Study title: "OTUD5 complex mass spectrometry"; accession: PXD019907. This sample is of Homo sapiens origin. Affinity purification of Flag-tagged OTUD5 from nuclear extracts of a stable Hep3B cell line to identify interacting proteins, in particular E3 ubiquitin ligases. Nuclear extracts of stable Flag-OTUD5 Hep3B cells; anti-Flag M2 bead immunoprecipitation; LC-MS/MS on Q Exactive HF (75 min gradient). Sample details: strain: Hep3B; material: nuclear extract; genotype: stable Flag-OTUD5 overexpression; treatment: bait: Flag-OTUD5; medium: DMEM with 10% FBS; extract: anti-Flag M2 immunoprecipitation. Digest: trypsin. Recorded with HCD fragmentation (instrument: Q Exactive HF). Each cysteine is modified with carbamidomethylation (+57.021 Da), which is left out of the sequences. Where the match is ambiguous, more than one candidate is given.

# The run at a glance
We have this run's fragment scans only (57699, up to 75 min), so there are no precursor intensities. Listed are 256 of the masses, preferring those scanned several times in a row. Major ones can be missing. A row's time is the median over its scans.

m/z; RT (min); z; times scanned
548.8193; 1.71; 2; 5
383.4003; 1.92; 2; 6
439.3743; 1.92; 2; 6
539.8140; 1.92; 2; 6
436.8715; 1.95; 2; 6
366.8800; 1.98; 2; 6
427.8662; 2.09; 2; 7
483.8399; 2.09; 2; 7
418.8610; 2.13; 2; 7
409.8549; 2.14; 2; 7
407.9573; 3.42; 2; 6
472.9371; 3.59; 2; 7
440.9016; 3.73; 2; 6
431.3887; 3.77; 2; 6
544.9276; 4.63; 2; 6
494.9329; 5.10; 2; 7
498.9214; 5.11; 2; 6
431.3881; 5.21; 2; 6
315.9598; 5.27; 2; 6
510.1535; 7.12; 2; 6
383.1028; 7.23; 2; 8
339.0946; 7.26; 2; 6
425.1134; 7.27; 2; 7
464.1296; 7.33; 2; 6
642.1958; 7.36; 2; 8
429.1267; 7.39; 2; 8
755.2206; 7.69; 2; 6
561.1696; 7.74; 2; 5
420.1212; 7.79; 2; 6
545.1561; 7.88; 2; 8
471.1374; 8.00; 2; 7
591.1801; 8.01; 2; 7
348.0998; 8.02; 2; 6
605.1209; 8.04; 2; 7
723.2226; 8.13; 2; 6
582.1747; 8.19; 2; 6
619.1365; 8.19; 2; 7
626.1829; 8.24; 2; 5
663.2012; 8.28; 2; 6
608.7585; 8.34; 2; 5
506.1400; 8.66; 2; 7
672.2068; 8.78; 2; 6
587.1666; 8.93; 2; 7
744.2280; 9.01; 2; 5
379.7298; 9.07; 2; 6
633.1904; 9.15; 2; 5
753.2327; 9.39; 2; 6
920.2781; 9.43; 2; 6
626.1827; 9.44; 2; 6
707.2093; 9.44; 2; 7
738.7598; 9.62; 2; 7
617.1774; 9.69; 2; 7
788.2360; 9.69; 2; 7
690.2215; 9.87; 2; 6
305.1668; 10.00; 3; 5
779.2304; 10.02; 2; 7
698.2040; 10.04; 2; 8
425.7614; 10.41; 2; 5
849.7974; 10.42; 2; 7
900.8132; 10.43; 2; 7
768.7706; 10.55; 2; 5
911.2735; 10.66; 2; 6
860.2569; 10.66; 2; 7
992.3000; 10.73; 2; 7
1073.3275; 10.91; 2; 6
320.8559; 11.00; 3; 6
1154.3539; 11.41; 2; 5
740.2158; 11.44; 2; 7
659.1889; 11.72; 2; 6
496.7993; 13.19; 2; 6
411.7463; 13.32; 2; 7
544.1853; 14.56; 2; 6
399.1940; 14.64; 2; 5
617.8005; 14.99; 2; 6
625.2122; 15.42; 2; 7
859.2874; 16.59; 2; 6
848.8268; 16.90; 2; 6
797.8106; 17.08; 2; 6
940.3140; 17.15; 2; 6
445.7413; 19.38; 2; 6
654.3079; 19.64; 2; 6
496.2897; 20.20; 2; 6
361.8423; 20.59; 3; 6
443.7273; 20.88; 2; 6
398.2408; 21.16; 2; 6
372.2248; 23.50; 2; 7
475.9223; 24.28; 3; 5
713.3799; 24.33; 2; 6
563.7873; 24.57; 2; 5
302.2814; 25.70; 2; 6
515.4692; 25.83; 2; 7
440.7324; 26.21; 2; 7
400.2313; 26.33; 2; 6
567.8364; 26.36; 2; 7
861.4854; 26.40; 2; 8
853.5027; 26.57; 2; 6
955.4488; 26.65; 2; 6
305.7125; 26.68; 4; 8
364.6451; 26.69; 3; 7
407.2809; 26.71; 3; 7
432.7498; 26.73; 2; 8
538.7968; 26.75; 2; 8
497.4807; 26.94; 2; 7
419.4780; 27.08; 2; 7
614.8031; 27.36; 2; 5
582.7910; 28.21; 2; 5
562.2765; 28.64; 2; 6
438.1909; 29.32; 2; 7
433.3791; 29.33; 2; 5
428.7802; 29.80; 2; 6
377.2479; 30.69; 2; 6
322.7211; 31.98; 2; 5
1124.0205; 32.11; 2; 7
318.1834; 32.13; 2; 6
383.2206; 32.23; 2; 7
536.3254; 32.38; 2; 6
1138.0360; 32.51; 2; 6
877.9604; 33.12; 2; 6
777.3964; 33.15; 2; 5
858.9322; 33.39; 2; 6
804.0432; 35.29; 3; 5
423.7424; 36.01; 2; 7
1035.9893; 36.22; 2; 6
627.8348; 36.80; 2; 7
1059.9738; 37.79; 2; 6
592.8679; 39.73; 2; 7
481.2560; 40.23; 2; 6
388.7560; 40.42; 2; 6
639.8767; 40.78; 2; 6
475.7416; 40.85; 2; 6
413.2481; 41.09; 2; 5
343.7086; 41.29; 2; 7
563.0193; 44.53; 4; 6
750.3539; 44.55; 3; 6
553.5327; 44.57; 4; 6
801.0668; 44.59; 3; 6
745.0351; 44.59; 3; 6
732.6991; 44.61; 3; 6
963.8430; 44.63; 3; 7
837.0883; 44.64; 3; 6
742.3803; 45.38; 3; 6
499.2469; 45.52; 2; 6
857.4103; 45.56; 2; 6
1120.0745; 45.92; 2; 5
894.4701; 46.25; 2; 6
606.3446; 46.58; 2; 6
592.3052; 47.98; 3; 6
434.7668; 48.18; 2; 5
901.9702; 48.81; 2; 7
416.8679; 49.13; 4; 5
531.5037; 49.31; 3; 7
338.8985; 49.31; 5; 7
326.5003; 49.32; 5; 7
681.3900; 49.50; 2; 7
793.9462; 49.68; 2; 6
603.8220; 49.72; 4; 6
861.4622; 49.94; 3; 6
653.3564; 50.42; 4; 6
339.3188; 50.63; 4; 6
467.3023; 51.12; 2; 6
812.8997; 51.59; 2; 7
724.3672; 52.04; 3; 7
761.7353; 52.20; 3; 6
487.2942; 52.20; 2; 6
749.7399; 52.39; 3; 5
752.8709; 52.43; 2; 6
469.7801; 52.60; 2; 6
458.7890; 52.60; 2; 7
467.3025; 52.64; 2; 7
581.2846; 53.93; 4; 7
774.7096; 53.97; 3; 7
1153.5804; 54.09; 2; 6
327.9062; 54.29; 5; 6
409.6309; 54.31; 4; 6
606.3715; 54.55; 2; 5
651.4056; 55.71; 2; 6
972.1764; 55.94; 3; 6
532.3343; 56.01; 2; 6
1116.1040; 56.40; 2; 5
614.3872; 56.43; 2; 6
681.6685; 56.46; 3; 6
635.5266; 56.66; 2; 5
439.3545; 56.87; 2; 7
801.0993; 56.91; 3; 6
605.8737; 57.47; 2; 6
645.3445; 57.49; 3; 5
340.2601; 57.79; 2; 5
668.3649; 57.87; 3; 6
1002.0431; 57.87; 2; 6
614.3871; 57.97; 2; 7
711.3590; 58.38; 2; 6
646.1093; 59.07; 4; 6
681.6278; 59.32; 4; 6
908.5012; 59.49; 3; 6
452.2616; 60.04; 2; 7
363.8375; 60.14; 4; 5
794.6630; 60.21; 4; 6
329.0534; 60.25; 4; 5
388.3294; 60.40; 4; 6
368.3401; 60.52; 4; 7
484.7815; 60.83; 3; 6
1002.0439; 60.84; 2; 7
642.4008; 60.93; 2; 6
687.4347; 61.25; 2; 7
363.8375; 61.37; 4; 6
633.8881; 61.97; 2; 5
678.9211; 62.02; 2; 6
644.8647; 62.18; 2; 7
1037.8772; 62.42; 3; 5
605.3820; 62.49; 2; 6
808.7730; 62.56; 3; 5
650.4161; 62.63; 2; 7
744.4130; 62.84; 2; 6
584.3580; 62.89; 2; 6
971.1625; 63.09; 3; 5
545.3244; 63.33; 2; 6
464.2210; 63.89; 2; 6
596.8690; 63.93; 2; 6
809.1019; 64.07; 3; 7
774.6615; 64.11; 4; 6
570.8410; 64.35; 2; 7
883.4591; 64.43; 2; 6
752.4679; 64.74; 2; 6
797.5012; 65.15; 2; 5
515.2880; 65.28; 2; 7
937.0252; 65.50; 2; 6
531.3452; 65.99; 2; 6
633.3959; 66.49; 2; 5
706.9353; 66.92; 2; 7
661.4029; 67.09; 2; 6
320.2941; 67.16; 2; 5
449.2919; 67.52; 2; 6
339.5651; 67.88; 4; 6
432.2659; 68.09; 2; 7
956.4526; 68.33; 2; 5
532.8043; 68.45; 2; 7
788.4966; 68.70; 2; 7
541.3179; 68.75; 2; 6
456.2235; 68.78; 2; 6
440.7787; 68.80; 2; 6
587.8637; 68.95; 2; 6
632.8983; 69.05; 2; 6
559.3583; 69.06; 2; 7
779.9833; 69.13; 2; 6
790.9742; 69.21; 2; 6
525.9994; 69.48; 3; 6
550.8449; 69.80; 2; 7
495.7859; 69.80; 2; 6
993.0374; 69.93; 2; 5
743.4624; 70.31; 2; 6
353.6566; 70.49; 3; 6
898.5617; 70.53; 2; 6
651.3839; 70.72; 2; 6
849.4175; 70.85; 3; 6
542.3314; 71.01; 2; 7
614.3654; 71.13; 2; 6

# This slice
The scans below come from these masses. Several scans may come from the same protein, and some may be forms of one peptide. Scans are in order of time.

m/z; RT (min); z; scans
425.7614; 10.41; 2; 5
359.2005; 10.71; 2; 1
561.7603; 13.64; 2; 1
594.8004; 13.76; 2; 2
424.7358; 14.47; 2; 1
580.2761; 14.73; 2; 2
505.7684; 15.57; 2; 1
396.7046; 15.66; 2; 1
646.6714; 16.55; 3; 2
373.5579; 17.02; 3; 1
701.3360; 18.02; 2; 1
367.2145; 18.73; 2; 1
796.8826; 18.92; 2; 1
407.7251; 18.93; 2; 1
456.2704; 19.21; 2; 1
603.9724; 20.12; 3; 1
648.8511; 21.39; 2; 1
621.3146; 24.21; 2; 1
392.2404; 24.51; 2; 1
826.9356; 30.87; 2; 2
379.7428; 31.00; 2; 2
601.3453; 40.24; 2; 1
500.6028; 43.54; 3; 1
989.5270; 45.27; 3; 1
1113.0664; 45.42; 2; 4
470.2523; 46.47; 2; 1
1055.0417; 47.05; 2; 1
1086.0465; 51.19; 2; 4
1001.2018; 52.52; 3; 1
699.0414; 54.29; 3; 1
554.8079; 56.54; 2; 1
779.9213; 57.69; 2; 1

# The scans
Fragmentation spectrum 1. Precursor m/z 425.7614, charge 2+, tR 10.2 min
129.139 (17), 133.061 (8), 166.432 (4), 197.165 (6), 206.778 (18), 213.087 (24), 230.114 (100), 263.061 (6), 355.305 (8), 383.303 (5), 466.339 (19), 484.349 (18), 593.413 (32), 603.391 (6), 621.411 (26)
Top candidate: TQKFKAK
Probability correct: 25%
Protein: Ankyrin repeat domain-containing protein 13B (ANKRD13B, Q86YJ7), if the peptide is right
Peak labels: 621.411: y5, 230.114: b2, 213.087: b2-NH3

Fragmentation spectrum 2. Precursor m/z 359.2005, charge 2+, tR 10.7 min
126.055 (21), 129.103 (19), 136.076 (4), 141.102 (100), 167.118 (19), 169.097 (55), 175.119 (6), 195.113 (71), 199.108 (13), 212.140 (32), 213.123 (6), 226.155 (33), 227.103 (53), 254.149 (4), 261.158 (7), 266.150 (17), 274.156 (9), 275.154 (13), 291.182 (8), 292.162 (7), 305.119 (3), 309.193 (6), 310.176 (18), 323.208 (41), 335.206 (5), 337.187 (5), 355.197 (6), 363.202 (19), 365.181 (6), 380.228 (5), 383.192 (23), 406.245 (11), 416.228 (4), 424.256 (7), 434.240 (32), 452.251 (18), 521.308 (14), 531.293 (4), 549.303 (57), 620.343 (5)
Top candidate: PAPASFK
Probability correct: 95%
Protein: E3 SUMO-protein ligase RanBP2 (RANBP2, P49792)
Peak labels: 452.251: y4, 549.303: y5, 275.154: y5^2, 620.343: y6, 169.097: b2, 266.150: b3, 337.187: b4, 129.103: y1-H2O, 363.202: y3-H2O, 434.240: y4-H2O, 531.293: y5-H2O, 141.102: a2, 309.193: a4

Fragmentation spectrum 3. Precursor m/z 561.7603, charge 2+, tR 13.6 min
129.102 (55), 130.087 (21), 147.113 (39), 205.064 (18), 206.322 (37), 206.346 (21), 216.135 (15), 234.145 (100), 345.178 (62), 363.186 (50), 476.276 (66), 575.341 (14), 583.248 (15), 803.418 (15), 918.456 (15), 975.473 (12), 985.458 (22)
Top candidate: M[Oxidation]GDNNVIESK
Probability correct: 99%
Protein: Dynactin subunit 6 (DCTN6, O00399)
Peak labels: 147.113: y1, 234.145: y2, 363.186: y3, 476.276: y4, 575.341: y5, 803.418: y7, 918.456: y8, 975.473: y9, 205.064: b2, 129.102: y1-H2O, 130.087: y1-NH3, 216.135: y2-H2O, 345.178: y3-H2O, 583.248: b6-CH4SO

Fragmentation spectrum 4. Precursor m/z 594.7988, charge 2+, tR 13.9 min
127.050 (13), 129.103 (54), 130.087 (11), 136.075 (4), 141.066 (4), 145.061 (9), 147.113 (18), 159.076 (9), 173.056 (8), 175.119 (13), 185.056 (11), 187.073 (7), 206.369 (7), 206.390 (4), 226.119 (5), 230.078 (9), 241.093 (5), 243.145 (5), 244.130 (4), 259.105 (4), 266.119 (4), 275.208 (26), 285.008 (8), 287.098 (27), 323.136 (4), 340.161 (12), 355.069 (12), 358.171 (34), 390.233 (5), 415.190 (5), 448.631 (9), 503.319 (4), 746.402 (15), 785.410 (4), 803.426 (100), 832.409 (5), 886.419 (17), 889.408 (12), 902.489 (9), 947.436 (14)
Top candidate: N[Deamidated]GGGVGGGELDKK
Probability correct: 98%
Protein: Zinc finger protein 703 (ZNF703, Q9H7S9)
Peak labels: 147.113: y1, 275.208: y2, 390.233: y3, 503.319: y4, 746.402: y7, 803.426: y8, 902.489: y9, 173.056: b2, 230.078: b3, 287.098: b4, 129.103: y1-H2O, 130.087: y1-NH3, 785.410: y8-H2O, 145.061: a2, 259.105: a4, 159.076: int. GE-CO, 187.073: int. GE, 244.130: int. DK

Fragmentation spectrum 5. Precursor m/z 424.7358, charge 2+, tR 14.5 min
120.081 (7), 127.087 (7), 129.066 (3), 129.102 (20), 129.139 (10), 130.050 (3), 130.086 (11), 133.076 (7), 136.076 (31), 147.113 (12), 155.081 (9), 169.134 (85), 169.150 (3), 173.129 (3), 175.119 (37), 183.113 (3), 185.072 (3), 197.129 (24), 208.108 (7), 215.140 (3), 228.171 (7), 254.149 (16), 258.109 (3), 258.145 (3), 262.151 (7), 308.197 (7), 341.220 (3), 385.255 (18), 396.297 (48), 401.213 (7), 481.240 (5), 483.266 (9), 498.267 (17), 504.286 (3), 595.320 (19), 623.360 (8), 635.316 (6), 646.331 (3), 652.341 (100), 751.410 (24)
Top candidate: PVGPPPER
Probability correct: 99%
Protein: Allograft inflammatory factor 1-like (AIF1L, Q9BQI0)
Peak labels: 175.119: y1, 401.213: y3, 498.267: y4, 595.320: y5, 652.341: y6, 751.410: y7, 197.129: b2, 254.149: b3, 481.240: y4-NH3, 635.316: y6-NH3, 169.134: a2, 127.087: int. GP-CO, 155.081: int. GP

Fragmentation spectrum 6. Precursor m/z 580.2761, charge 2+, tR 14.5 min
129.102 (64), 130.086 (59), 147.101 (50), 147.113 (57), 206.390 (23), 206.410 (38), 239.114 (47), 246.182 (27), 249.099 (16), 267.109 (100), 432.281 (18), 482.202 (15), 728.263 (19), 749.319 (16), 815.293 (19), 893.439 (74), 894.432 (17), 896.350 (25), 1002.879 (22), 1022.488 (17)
Top candidate: HESQMDSVVK
Probability correct: 99%
Protein: Receptor expression-enhancing protein 5 (REEP5, Q00765)
Peak labels: 147.113: y1, 246.182: y2, 432.281: y4, 893.439: y8, 1022.488: y9, 267.109: b2, 482.202: b4, 728.263: b6, 815.293: b7, 129.102: y1-H2O, 130.086: y1-NH3, 249.099: b2-H2O, 896.350: b8-H2O, 239.114: a2

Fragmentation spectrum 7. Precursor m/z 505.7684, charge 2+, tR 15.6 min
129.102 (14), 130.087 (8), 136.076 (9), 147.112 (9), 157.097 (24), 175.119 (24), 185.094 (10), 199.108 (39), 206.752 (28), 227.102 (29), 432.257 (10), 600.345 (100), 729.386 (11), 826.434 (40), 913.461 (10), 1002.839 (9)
Top candidate: PSPEPAAVSR
Probability correct: 99%
Protein: Zinc finger protein 703 (ZNF703, Q9H7S9)
Peak labels: 175.119: y1, 432.257: y4, 600.345: y6, 729.386: y7, 826.434: y8, 913.461: y9, 185.094: b2, 157.097: a2, 199.108: int. PE-CO, 227.102: int. PE

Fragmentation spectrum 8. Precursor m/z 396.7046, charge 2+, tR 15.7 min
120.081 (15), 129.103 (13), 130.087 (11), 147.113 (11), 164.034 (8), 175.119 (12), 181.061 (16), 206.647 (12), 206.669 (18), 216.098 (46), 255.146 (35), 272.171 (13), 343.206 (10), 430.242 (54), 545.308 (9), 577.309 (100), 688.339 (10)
Top candidate: SQFSAPR
Probability correct: 99%
Protein: Caprin-1 (CAPRIN1, Q14444)
Peak labels: 175.119: y1, 272.171: y2, 343.206: y3, 430.242: y4, 577.309: y5, 216.098: b2, 255.146: y2-NH3, 688.339: y6-NH3, 120.081: Imm-F

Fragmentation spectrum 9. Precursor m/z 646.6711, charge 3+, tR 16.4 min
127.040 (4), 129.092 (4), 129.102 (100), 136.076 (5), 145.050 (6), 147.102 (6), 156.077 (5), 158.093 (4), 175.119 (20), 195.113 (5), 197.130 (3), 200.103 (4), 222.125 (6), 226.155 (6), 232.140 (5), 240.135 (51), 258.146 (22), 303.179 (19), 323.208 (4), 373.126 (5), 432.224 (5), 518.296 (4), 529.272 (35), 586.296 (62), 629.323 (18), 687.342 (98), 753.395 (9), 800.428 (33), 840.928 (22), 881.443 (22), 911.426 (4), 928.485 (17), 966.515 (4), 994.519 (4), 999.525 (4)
Top candidate: KEPPKEETAQLTGPEAGR
Probability correct: 99%
Protein: Protein PRRC2A (PRRC2A, P48634)
Peak labels: 175.119: y1, 232.140: y2, 303.179: y3, 432.224: y4, 529.272: y5, 586.296: y6, 687.342: y7, 800.428: y8, 928.485: y9, 999.525: y10, 840.928: y16^2, 258.146: b2, 158.093: y1-NH3, 240.135: b2-H2O, 195.113: int. PP, 200.103: int. AQ, 226.155: int. PK, 323.208: int. PPK

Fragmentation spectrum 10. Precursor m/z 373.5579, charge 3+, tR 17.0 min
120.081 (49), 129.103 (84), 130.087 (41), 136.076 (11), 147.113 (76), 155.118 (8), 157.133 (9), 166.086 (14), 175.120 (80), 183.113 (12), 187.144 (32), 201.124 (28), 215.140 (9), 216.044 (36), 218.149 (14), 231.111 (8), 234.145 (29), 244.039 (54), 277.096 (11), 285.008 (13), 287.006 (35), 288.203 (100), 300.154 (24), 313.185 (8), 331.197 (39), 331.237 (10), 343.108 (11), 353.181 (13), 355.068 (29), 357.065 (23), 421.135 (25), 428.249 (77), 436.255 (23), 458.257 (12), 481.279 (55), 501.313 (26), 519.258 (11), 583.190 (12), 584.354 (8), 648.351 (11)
Top candidate: KPPTGPLPPSK
Probability correct: 99%
Protein: Protein PRRC2A (PRRC2A, P48634)
Peak labels: 147.113: y1, 234.145: y2, 331.197: y3, 428.249: y4, 481.279: b5, 129.103: y1-H2O, 130.087: y1-NH3, 313.185: y3-H2O, 353.181: int. PPTG

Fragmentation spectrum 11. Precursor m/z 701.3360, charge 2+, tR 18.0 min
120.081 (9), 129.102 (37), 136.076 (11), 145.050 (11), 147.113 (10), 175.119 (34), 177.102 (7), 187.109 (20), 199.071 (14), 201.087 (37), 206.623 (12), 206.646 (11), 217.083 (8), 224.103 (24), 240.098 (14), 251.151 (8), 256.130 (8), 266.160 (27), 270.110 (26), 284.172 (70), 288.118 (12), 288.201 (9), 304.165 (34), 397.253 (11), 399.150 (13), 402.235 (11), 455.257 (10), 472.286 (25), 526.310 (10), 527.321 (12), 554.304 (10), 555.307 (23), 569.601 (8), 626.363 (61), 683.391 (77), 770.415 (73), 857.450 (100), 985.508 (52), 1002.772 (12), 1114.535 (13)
Top candidate: ESAEQSSGPGPSLR
Probability correct: 99%
Protein: Protein PRRC2A (PRRC2A, P48634)
Peak labels: 175.119: y1, 288.201: y2, 472.286: y4, 626.363: y6, 683.391: y7, 770.415: y8, 857.450: y9, 985.508: y10, 1114.535: y11, 217.083: b2, 288.118: b3, 455.257: y4-NH3, 199.071: b2-H2O, 270.110: b3-H2O, 399.150: b4-H2O, 201.087: int. AE

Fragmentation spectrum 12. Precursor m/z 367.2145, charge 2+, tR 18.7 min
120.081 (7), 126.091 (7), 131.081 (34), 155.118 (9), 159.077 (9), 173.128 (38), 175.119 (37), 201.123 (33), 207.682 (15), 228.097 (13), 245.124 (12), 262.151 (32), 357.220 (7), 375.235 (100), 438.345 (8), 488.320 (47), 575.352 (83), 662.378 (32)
Top candidate: ASSLLSR
Probability correct: 99%
Protein: Protein PRRC2A (PRRC2A, P48634)
Peak labels: 175.119: y1, 262.151: y2, 375.235: y3, 488.320: y4, 575.352: y5, 662.378: y6, 159.077: b2, 245.124: y2-NH3, 228.097: b3-H2O, 131.081: a2, 173.128: int. SL-CO, 201.123: int. SL

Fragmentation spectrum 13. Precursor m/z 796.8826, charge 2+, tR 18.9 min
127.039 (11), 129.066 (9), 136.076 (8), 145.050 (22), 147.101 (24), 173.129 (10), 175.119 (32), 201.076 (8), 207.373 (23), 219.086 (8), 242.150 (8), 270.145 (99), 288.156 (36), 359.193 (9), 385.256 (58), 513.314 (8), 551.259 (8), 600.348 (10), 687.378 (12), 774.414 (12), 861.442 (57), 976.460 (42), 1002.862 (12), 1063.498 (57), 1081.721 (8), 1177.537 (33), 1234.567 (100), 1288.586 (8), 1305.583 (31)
Top candidate: SSLAGNSDSSSSQPLR
Probability correct: 99%
Protein: Ubiquilin-4 (UBQLN4, Q9NRR5)
Peak labels: 175.119: y1, 385.256: y3, 513.314: y4, 600.348: y5, 687.378: y6, 774.414: y7, 861.442: y8, 976.460: y9, 1063.498: y10, 1177.537: y11, 1234.567: y12, 288.156: b3, 359.193: b4, 1288.586: y13-NH3, 270.145: b3-H2O, 129.066: int. AG, 242.150: int. LAG

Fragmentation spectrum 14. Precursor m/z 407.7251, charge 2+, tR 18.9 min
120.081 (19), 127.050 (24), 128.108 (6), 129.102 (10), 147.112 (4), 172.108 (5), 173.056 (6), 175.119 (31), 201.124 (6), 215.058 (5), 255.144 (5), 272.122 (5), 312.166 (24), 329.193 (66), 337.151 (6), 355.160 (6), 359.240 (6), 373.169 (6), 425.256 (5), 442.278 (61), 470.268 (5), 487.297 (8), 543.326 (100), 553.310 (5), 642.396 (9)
Top candidate: GDVTIGPR
Probability correct: 99%
Protein: Dynactin subunit 6 (DCTN6, O00399)
Peak labels: 175.119: y1, 329.193: y3, 442.278: y4, 543.326: y5, 642.396: y6, 173.056: b2, 272.122: b3, 373.169: b4, 255.144: y2-NH3, 312.166: y3-NH3, 425.256: y4-NH3, 355.160: b4-H2O, 201.124: int. VT

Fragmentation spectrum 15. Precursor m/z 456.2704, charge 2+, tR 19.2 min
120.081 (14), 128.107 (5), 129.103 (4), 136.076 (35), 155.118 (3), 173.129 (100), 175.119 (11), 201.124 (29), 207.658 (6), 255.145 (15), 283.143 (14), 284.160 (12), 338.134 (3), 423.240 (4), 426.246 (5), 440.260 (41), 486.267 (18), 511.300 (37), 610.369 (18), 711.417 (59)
Top candidate: TVTVAPAPR
Probability correct: 99%
Protein: Protein PRRC2A (PRRC2A, P48634)
Peak labels: 175.119: y1, 440.260: y4, 511.300: y5, 610.369: y6, 711.417: y7, 201.124: b2, 255.145: y2-NH3, 423.240: y4-NH3, 284.160: b3-H2O, 173.129: a2

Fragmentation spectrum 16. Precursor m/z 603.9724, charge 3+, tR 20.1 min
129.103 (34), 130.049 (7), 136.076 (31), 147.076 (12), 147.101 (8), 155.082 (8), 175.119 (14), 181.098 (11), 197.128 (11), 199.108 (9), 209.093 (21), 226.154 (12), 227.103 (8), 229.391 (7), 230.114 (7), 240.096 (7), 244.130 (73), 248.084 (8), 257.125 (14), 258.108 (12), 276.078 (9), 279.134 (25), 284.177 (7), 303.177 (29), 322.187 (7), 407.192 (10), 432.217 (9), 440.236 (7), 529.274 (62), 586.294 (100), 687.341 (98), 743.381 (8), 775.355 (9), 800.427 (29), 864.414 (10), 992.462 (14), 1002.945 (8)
Against scan 9, this peptide measures about 128.10 Da lighter. Recurring here: that scan's y1, y3, y4, y5, y6, y7 and y8.
Top candidate: EPPKEETAQLTGPEAGR
Probability correct: 99%
Protein: Protein PRRC2A (PRRC2A, P48634)
Peak labels: 175.119: y1, 303.177: y3, 432.217: y4, 529.274: y5, 586.294: y6, 687.341: y7, 800.427: y8, 227.103: b2, 209.093: b2-H2O, 864.414: b8-H2O, 992.462: b9-H2O, 199.108: a2, 155.082: int. GP, 226.154: int. PK, 240.096: int. EAG-H2O, 258.108: int. EAG

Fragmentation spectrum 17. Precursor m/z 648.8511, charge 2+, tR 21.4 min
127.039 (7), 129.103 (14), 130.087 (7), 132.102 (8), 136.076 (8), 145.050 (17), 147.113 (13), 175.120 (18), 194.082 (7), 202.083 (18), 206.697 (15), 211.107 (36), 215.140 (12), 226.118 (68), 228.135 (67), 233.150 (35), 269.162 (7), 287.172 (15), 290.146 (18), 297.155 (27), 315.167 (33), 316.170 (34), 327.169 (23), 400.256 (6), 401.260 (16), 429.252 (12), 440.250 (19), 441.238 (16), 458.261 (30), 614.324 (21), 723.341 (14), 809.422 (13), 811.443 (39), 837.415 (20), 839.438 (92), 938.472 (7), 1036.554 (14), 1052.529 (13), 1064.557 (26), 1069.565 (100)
Top candidate: VQTERPQPQTL
Probability correct: 99%
Protein: Dynactin subunit 6 (DCTN6, O00399)
Peak labels: 132.102: y1, 233.150: y2, 458.261: y4, 1069.565: y9, 228.135: b2, 614.324: b5, 839.438: b7, 1064.557: b9, 215.140: y2-H2O, 440.250: y4-H2O, 441.238: y4-NH3, 1052.529: y9-NH3, 211.107: b2-NH3, 811.443: a7, 1036.554: a9, 226.118: int. PQ, 327.169: int. PQT

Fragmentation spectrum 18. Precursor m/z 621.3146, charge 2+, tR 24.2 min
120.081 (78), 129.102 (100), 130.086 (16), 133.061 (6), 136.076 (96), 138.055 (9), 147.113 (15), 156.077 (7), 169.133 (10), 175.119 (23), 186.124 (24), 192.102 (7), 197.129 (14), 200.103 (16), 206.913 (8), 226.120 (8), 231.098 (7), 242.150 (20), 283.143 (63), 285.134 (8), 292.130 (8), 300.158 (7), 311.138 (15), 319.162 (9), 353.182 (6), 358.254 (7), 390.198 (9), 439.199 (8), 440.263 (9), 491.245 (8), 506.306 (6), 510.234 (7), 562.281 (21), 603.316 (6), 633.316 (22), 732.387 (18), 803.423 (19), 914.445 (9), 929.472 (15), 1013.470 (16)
Top candidate: FYQAVAATAGKD
Probability correct: 99%
Protein: Uncharacterized protein C14orf119 (C14orf119, Q9NWQ9)
Peak labels: 319.162: y3, 390.198: y4, 491.245: y5, 562.281: y6, 633.316: y7, 732.387: y8, 803.423: y9, 311.138: b2, 439.199: b3, 510.234: b4, 283.143: a2, 186.124: int. GK, 200.103: int. QA, 242.150: int. AVA, 292.130: int. YQ, 120.081: Imm-F, 136.076: Imm-Y

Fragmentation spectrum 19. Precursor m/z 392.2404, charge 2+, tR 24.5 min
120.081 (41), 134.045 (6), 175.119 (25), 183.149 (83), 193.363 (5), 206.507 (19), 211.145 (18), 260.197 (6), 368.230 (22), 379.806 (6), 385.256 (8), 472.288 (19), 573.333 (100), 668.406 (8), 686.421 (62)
Top candidate: PLTSPLR
Probability correct: 99%
Protein: Protein PRRC2A (PRRC2A, P48634)
Peak labels: 175.119: y1, 385.256: y3, 472.288: y4, 573.333: y5, 686.421: y6, 211.145: b2, 368.230: y3-NH3, 668.406: y6-H2O, 183.149: a2

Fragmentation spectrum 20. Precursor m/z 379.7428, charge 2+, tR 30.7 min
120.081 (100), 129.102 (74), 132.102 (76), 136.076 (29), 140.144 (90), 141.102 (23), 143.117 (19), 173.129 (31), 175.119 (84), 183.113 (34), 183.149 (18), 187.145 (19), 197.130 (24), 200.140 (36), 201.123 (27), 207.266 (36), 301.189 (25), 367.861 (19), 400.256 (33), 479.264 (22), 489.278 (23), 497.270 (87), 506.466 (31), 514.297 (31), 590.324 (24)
Top candidate: KATVNLL
Probability correct: 98%
Protein: Receptor expression-enhancing protein 5 (REEP5, Q00765)
Peak labels: 132.102: y1, 200.140: b2, 301.189: b3, 400.256: b4, 514.297: b5, 183.113: b2-NH3, 497.270: b5-NH3

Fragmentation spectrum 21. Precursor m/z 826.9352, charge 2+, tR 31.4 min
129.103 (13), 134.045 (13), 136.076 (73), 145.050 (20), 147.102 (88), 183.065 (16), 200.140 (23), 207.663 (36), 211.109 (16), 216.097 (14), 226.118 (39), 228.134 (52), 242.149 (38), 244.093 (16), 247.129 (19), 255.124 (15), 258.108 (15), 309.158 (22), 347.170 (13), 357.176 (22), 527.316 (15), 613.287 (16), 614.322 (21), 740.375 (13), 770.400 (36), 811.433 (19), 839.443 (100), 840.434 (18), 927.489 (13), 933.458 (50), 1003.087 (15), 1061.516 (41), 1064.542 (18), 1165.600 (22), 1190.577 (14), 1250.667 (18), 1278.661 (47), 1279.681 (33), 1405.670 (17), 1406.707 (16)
Relative to scan 17, the neutral mass is about 356.17 Da heavier. Recurring here: that scan's b2, b5, b7 and b9.
Top candidate: VQTERPQPQTLQLD
Probability correct: 99%
Protein: Dynactin subunit 6 (DCTN6, O00399)
Peak labels: 134.045: y1, 247.129: y2, 228.134: b2, 614.322: b5, 839.443: b7, 1064.542: b9, 1165.600: b10, 1278.661: b11, 357.176: y3-H2O, 211.109: b2-NH3, 200.140: a2

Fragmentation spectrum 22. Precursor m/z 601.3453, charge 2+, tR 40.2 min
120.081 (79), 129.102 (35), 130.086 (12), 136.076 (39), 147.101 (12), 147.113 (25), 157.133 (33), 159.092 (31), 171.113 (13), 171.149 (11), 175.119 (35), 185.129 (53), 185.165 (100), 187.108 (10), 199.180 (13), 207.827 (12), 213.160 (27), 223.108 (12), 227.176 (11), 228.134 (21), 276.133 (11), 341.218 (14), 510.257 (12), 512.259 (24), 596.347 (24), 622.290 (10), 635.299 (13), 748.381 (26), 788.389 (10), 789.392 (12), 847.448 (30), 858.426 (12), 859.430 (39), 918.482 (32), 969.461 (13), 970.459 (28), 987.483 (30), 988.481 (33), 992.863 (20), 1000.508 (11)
Top candidate: IAVAVLEETTR
Probability correct: 99%
Protein: E3 SUMO-protein ligase RanBP2 (RANBP2, P49792) (or a close relative)
Peak labels: 175.119: y1, 635.299: y5, 748.381: y6, 847.448: y7, 918.482: y8, 185.129: b2, 157.133: a2, 341.218: int. AVAV

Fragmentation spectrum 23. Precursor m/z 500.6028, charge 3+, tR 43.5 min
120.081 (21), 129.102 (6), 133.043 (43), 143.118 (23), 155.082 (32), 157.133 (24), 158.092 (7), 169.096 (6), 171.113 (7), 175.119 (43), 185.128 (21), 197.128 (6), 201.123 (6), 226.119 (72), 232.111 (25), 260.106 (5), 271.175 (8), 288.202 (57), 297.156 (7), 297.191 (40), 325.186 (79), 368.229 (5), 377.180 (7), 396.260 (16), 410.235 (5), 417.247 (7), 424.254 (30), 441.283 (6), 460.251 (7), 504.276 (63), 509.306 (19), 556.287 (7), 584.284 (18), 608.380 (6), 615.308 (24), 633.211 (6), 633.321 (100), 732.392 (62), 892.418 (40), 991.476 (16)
Top candidate: IAPGAVVCVESEIR
Probability correct: 99%
Protein: Dynactin subunit 6 (DCTN6, O00399)
Peak labels: 175.119: y1, 288.202: y2, 417.247: y3, 504.276: y4, 633.321: y5, 732.392: y6, 892.418: y7, 991.476: y8, 185.128: b2, 410.235: b5, 509.306: b6, 608.380: b7, 158.092: y1-NH3, 271.175: y2-NH3, 615.308: y5-H2O, 157.133: a2, 143.118: int. AV-CO, 155.082: int. PG, 169.096: int. AP, 171.113: int. AV, 226.119: int. APG, 232.111: int. VC-CO, 260.106: int. VC, 297.156: int. APGA, 325.186: int. PGAV, 424.254: int. PGAVV, 584.284: int. PGAVVC, 133.043: Imm-C(cam)

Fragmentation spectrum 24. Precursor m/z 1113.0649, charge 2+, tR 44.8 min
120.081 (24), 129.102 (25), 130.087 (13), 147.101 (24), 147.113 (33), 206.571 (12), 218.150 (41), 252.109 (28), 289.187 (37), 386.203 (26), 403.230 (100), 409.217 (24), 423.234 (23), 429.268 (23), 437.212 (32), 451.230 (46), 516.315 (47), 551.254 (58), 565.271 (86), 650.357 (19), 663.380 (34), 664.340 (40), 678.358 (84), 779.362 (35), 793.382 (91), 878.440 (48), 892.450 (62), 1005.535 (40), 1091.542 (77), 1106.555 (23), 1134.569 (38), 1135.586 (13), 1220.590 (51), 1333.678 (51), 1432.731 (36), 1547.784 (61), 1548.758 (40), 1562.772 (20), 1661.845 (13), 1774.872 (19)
Top candidate: LGEHNIEVLEGNEQFINAAK
Probability correct: 99%
Protein: Serine protease 1 (PRSS1, P07477) (or a close relative)
Peak labels: 147.113: y1, 218.150: y2, 289.187: y3, 403.230: y4, 516.315: y5, 663.380: y6, 1091.542: y10, 1220.590: y11, 1333.678: y12, 1432.731: y13, 437.212: b4, 551.254: b5, 664.340: b6, 793.382: b7, 892.450: b8, 1005.535: b9, 1134.569: b10, 129.102: y1-H2O, 130.087: y1-NH3, 386.203: y4-NH3, 409.217: a4, 252.109: int. HN, 120.081: Imm-F

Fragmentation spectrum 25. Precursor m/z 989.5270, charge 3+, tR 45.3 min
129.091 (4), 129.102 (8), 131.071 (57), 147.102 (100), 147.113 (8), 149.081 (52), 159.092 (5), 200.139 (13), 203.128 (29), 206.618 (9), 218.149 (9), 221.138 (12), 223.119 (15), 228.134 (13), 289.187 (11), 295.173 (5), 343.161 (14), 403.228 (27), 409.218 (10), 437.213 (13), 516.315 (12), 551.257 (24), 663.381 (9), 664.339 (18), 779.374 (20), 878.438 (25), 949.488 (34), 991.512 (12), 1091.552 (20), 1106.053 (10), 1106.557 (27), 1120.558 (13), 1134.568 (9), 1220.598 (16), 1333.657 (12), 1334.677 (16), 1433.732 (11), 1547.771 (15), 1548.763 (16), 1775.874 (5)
Top candidate: SRIQVRLGEHN[Deamidated]IEVLEGNEQFINAAK via the M+1 peak
Probability correct: 70%
Not ruled out: SRIQ[Deamidated]VRLGEHNIEVLEGNEQFINAAK via the M+1 peak (10%); SRIQVRLGEHNIEVLEGNEQFINAAK via the M+2 peak (10%)
Protein: Serine protease 1 (PRSS1, P07477) (or a close relative)
Peak labels, assuming the first: 147.113: y1, 218.149: y2, 289.187: y3, 403.228: y4, 516.315: y5, 663.381: y6, 1091.552: y10, 1220.598: y11, 1333.657: y12, 129.102: y1-H2O, 200.139: y2-H2O

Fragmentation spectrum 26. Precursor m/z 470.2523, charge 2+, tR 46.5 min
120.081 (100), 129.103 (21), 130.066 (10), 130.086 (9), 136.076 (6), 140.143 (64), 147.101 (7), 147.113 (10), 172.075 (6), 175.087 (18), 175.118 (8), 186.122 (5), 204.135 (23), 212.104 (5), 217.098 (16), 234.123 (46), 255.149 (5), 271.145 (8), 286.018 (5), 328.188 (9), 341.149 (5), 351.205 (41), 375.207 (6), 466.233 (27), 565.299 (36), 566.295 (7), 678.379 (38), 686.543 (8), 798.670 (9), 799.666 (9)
Top candidate: NFLVDFGK
Probability correct: 99%
Protein: Methanethiol oxidase (SELENBP1, Q13228)
Peak labels: 147.113: y1, 204.135: y2, 351.205: y3, 466.233: y4, 565.299: y5, 678.379: y6, 375.207: b3, 129.103: y1-H2O, 130.086: y1-NH3, 234.123: a2, 328.188: int. LVD, 120.081: Imm-F

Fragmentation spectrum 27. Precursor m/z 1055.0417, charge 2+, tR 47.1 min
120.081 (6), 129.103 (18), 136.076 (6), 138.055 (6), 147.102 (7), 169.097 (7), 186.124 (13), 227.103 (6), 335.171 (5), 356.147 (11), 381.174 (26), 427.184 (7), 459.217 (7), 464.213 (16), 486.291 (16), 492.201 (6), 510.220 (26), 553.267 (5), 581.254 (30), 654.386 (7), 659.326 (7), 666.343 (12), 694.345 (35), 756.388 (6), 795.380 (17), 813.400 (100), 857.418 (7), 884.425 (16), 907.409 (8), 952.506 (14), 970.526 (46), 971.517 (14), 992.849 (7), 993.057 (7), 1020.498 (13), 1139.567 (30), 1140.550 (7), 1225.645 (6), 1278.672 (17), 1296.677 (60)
Top candidate: GSEGKPSLTLPASAPGPEEALT
Probability correct: 90%
Protein: Protein PRRC2A (PRRC2A, P48634)
Peak labels: 659.326: y6, 813.400: y8, 884.425: y9, 1139.567: y12, 459.217: b5, 756.388: b8, 970.526: b10, 1225.645: b13, 1296.677: b14, 795.380: y8-H2O, 952.506: b10-H2O, 1278.672: b14-H2O, 169.097: int. PA, 186.124: int. GK, 227.103: int. PE, 356.147: int. PEE, 381.174: int. PGPE, 427.184: int. PEEA, 510.220: int. PGPEE, 581.254: int. PGPEEA

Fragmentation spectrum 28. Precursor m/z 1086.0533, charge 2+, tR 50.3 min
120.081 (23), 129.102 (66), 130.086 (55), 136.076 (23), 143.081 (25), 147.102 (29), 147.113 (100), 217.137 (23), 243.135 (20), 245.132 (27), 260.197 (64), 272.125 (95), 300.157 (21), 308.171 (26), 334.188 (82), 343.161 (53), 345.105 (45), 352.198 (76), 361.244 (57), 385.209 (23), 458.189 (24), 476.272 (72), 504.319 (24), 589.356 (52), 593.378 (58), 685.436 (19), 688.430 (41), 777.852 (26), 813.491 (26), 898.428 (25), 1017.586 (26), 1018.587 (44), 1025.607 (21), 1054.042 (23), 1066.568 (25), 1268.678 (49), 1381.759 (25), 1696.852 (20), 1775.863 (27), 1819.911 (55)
Top candidate: AAELEM[Oxidation]ELNEHSLVIDTLK
Probability correct: 99%
Protein: Prefoldin subunit 2 (PFDN2, Q9UHV9)
Peak labels: 147.113: y1, 260.197: y2, 361.244: y3, 476.272: y4, 589.356: y5, 688.430: y6, 1025.607: y9, 1268.678: y11, 1381.759: y12, 143.081: b2, 272.125: b3, 385.209: b4, 129.102: y1-H2O, 130.086: y1-NH3, 243.135: int. EL

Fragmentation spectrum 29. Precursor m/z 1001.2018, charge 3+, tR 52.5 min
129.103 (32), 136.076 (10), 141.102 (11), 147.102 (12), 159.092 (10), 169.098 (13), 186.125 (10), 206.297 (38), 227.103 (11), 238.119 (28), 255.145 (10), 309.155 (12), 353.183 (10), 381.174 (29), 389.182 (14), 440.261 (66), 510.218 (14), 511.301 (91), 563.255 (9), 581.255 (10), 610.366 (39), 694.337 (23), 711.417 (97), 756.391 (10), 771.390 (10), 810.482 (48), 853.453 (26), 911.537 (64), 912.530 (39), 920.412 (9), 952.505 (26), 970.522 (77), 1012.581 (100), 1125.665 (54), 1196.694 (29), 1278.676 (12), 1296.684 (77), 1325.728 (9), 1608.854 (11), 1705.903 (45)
Relative to scan 27, the neutral mass is about 892.51 Da heavier. Recurring here: scan 27's b8, b10 and b14. Moved by the same mass: that scan's y8 to 1705.903 (y17 here).
Top candidate: GSEGKPSLTLPASAPGPEEALTTVTVAPAPR
Probability correct: 90%
Protein: Protein PRRC2A (PRRC2A, P48634)
Peak labels: 440.261: y4, 511.301: y5, 610.366: y6, 711.417: y7, 810.482: y8, 911.537: y9, 1012.581: y10, 1125.665: y11, 1196.694: y12, 1325.728: y13, 1608.854: y16, 1705.903: y17, 853.453: y17^2, 756.391: b8, 970.522: b10, 1296.684: b14, 255.145: y2-NH3, 952.505: b10-H2O, 1278.676: b14-H2O, 141.102: int. PA-CO, 169.098: int. PA, 186.125: int. GK, 227.103: int. PE, 381.174: int. PGPE, 510.218: int. PGPEE, 581.255: int. PGPEEA

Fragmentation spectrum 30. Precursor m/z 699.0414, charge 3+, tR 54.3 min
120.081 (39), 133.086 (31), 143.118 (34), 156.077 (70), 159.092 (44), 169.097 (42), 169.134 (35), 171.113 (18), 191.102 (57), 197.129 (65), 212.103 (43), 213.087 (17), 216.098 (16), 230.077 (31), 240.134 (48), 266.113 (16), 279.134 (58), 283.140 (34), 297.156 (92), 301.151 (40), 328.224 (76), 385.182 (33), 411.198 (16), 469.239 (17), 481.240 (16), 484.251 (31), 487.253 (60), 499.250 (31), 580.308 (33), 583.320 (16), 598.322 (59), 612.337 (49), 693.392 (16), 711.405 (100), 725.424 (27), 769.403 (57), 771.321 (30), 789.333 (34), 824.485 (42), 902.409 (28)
Top candidate: VPAATSAIITNDGIGINPAQTA
Probability correct: 90%
Protein: Ubiquitin-fold modifier 1 (UFM1, P61960)
Peak labels: 191.102: y2, 487.253: y5, 197.129: b2, 598.322: b7, 711.405: b8, 824.485: b9, 301.151: y3-H2O, 469.239: y5-H2O, 580.308: b7-H2O, 693.392: b8-H2O, 169.134: a2, 240.134: int. PAA, 283.140: int. NPA, 297.156: int. PAQ, 328.224: int. IIT, 411.198: int. NPAQ, 499.250: int. PAATSA

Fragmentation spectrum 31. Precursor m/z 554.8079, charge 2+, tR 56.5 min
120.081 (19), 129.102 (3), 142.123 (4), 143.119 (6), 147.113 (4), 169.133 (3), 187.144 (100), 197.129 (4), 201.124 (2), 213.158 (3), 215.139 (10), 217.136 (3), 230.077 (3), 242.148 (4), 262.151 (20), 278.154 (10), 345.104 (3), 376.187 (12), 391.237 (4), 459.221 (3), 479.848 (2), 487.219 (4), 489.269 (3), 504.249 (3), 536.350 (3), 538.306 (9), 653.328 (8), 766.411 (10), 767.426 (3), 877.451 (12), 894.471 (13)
Top candidate: TLQLDFLMK
Probability correct: 99%
Protein: Dynactin subunit 6 (DCTN6, O00399)
Peak labels: 147.113: y1, 278.154: y2, 391.237: y3, 538.306: y4, 653.328: y5, 766.411: y6, 894.471: y7, 215.139: b2, 129.102: y1-H2O, 877.451: y7-NH3, 197.129: b2-H2O, 187.144: a2, 242.148: int. LQ, 376.187: int. LDF, 489.269: int. LDFL, 120.081: Imm-F

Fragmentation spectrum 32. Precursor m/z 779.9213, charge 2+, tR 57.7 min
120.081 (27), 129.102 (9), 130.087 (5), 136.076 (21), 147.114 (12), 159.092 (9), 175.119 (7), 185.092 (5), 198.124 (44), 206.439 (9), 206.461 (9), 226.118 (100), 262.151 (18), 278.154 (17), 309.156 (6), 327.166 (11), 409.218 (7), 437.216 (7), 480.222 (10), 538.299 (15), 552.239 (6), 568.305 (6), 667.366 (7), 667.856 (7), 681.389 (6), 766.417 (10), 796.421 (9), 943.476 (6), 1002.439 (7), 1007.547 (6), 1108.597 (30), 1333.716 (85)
Against scan 31, this peptide measures about 450.23 Da heavier. Shared peaks include scan 31's y1, y2, y4 and y6.
Top candidate: PQPQTLQLDFLMK
Probability correct: 99%
Protein: Dynactin subunit 6 (DCTN6, O00399)
Peak labels: 147.114: y1, 278.154: y2, 538.299: y4, 766.417: y6, 1007.547: y8, 1108.597: y9, 1333.716: y11, 667.366: y11^2, 226.118: b2, 129.102: y1-H2O, 130.087: y1-NH3, 198.124: a2, 309.156: int. PQT-H2O, 327.166: int. PQT, 568.305: int. PQTLQ, 681.389: int. PQTLQL, 120.081: Imm-F

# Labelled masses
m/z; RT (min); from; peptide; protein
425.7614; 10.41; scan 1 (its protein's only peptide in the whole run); TQKFKAK (only a guess); ANKRD13B, if the peptide is right (rests on one peptide)
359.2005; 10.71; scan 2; PAPASFK; RANBP2
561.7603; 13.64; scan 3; M[Oxidation]GDNNVIESK; DCTN6
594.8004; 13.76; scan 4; N[Deamidated]GGGVGGGELDKK; ZNF703
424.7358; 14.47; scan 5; PVGPPPER; AIF1L
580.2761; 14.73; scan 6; HESQMDSVVK; REEP5
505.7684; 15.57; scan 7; PSPEPAAVSR; ZNF703
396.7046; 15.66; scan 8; SQFSAPR; CAPRIN1
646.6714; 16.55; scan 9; KEPPKEETAQLTGPEAGR; PRRC2A
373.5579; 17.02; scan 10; KPPTGPLPPSK; PRRC2A
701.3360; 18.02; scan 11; ESAEQSSGPGPSLR; PRRC2A
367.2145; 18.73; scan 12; ASSLLSR; PRRC2A
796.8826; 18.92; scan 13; SSLAGNSDSSSSQPLR; UBQLN4
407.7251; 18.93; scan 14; GDVTIGPR; DCTN6
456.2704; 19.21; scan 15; TVTVAPAPR; PRRC2A
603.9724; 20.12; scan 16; EPPKEETAQLTGPEAGR; PRRC2A
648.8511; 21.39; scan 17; VQTERPQPQTL; DCTN6
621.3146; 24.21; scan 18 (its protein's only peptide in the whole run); FYQAVAATAGKD; C14orf119 (rests on one peptide)
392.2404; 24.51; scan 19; PLTSPLR; PRRC2A
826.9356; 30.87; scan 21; VQTERPQPQTLQLD; DCTN6
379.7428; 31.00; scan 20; KATVNLL; REEP5
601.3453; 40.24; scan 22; IAVAVLEETTR; RANBP2 (or a close relative)
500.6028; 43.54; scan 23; IAPGAVVCVESEIR; DCTN6
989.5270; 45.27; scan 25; SRIQVRLGEHN[Deamidated]IEVLEGNEQFINAAK via the M+1 peak (uncertain); PRSS1 (or a close relative)
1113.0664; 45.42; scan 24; LGEHNIEVLEGNEQFINAAK; PRSS1 (or a close relative)
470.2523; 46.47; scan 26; NFLVDFGK; SELENBP1
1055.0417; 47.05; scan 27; GSEGKPSLTLPASAPGPEEALT; PRRC2A
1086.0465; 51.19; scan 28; AAELEM[Oxidation]ELNEHSLVIDTLK; PFDN2
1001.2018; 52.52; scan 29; GSEGKPSLTLPASAPGPEEALTTVTVAPAPR; PRRC2A
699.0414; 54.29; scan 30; VPAATSAIITNDGIGINPAQTA; UFM1
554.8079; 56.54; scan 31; TLQLDFLMK; DCTN6
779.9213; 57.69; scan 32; PQPQTLQLDFLMK; DCTN6

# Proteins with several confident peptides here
- Scans 2 and 22: 2 peptides of E3 SUMO-protein ligase RanBP2 (RANBP2, P49792). These scans cover residues 1579-1585 and 2467-2477 of its 3224 residues. 1 of the peptides could also come from a close relative.
- Scans 3, 14, 17, 21, 23, 31 and 32: 7 peptides of Dynactin subunit 6 (DCTN6, O00399). These scans cover residues 11-32, 101-110 and 152-169 of its 190 residues.
- Scans 4 and 7: 2 peptides of Zinc finger protein 703 (ZNF703, Q9H7S9). These scans cover residues 233-245 and 251-260 of its 590 residues.
- Scans 6 and 20: 2 peptides of Receptor expression-enhancing protein 5 (REEP5, Q00765). These scans cover residues 148-157 and 176-182 of its 189 residues.
- Scans 9, 10, 11, 12, 15, 16, 19, 27 and 29: 9 peptides of Protein PRRC2A (PRRC2A, P48634). These scans cover residues 158-164, 187-200, 805-811, 883-900, 1196-1206 and 1270-1300 of its 2157 residues.
- Scans 24 and 25: 2 peptides of Serine protease 1 (PRSS1, P07477). These scans cover residues 67-92 of its 247 residues. Each could also come from a close relative.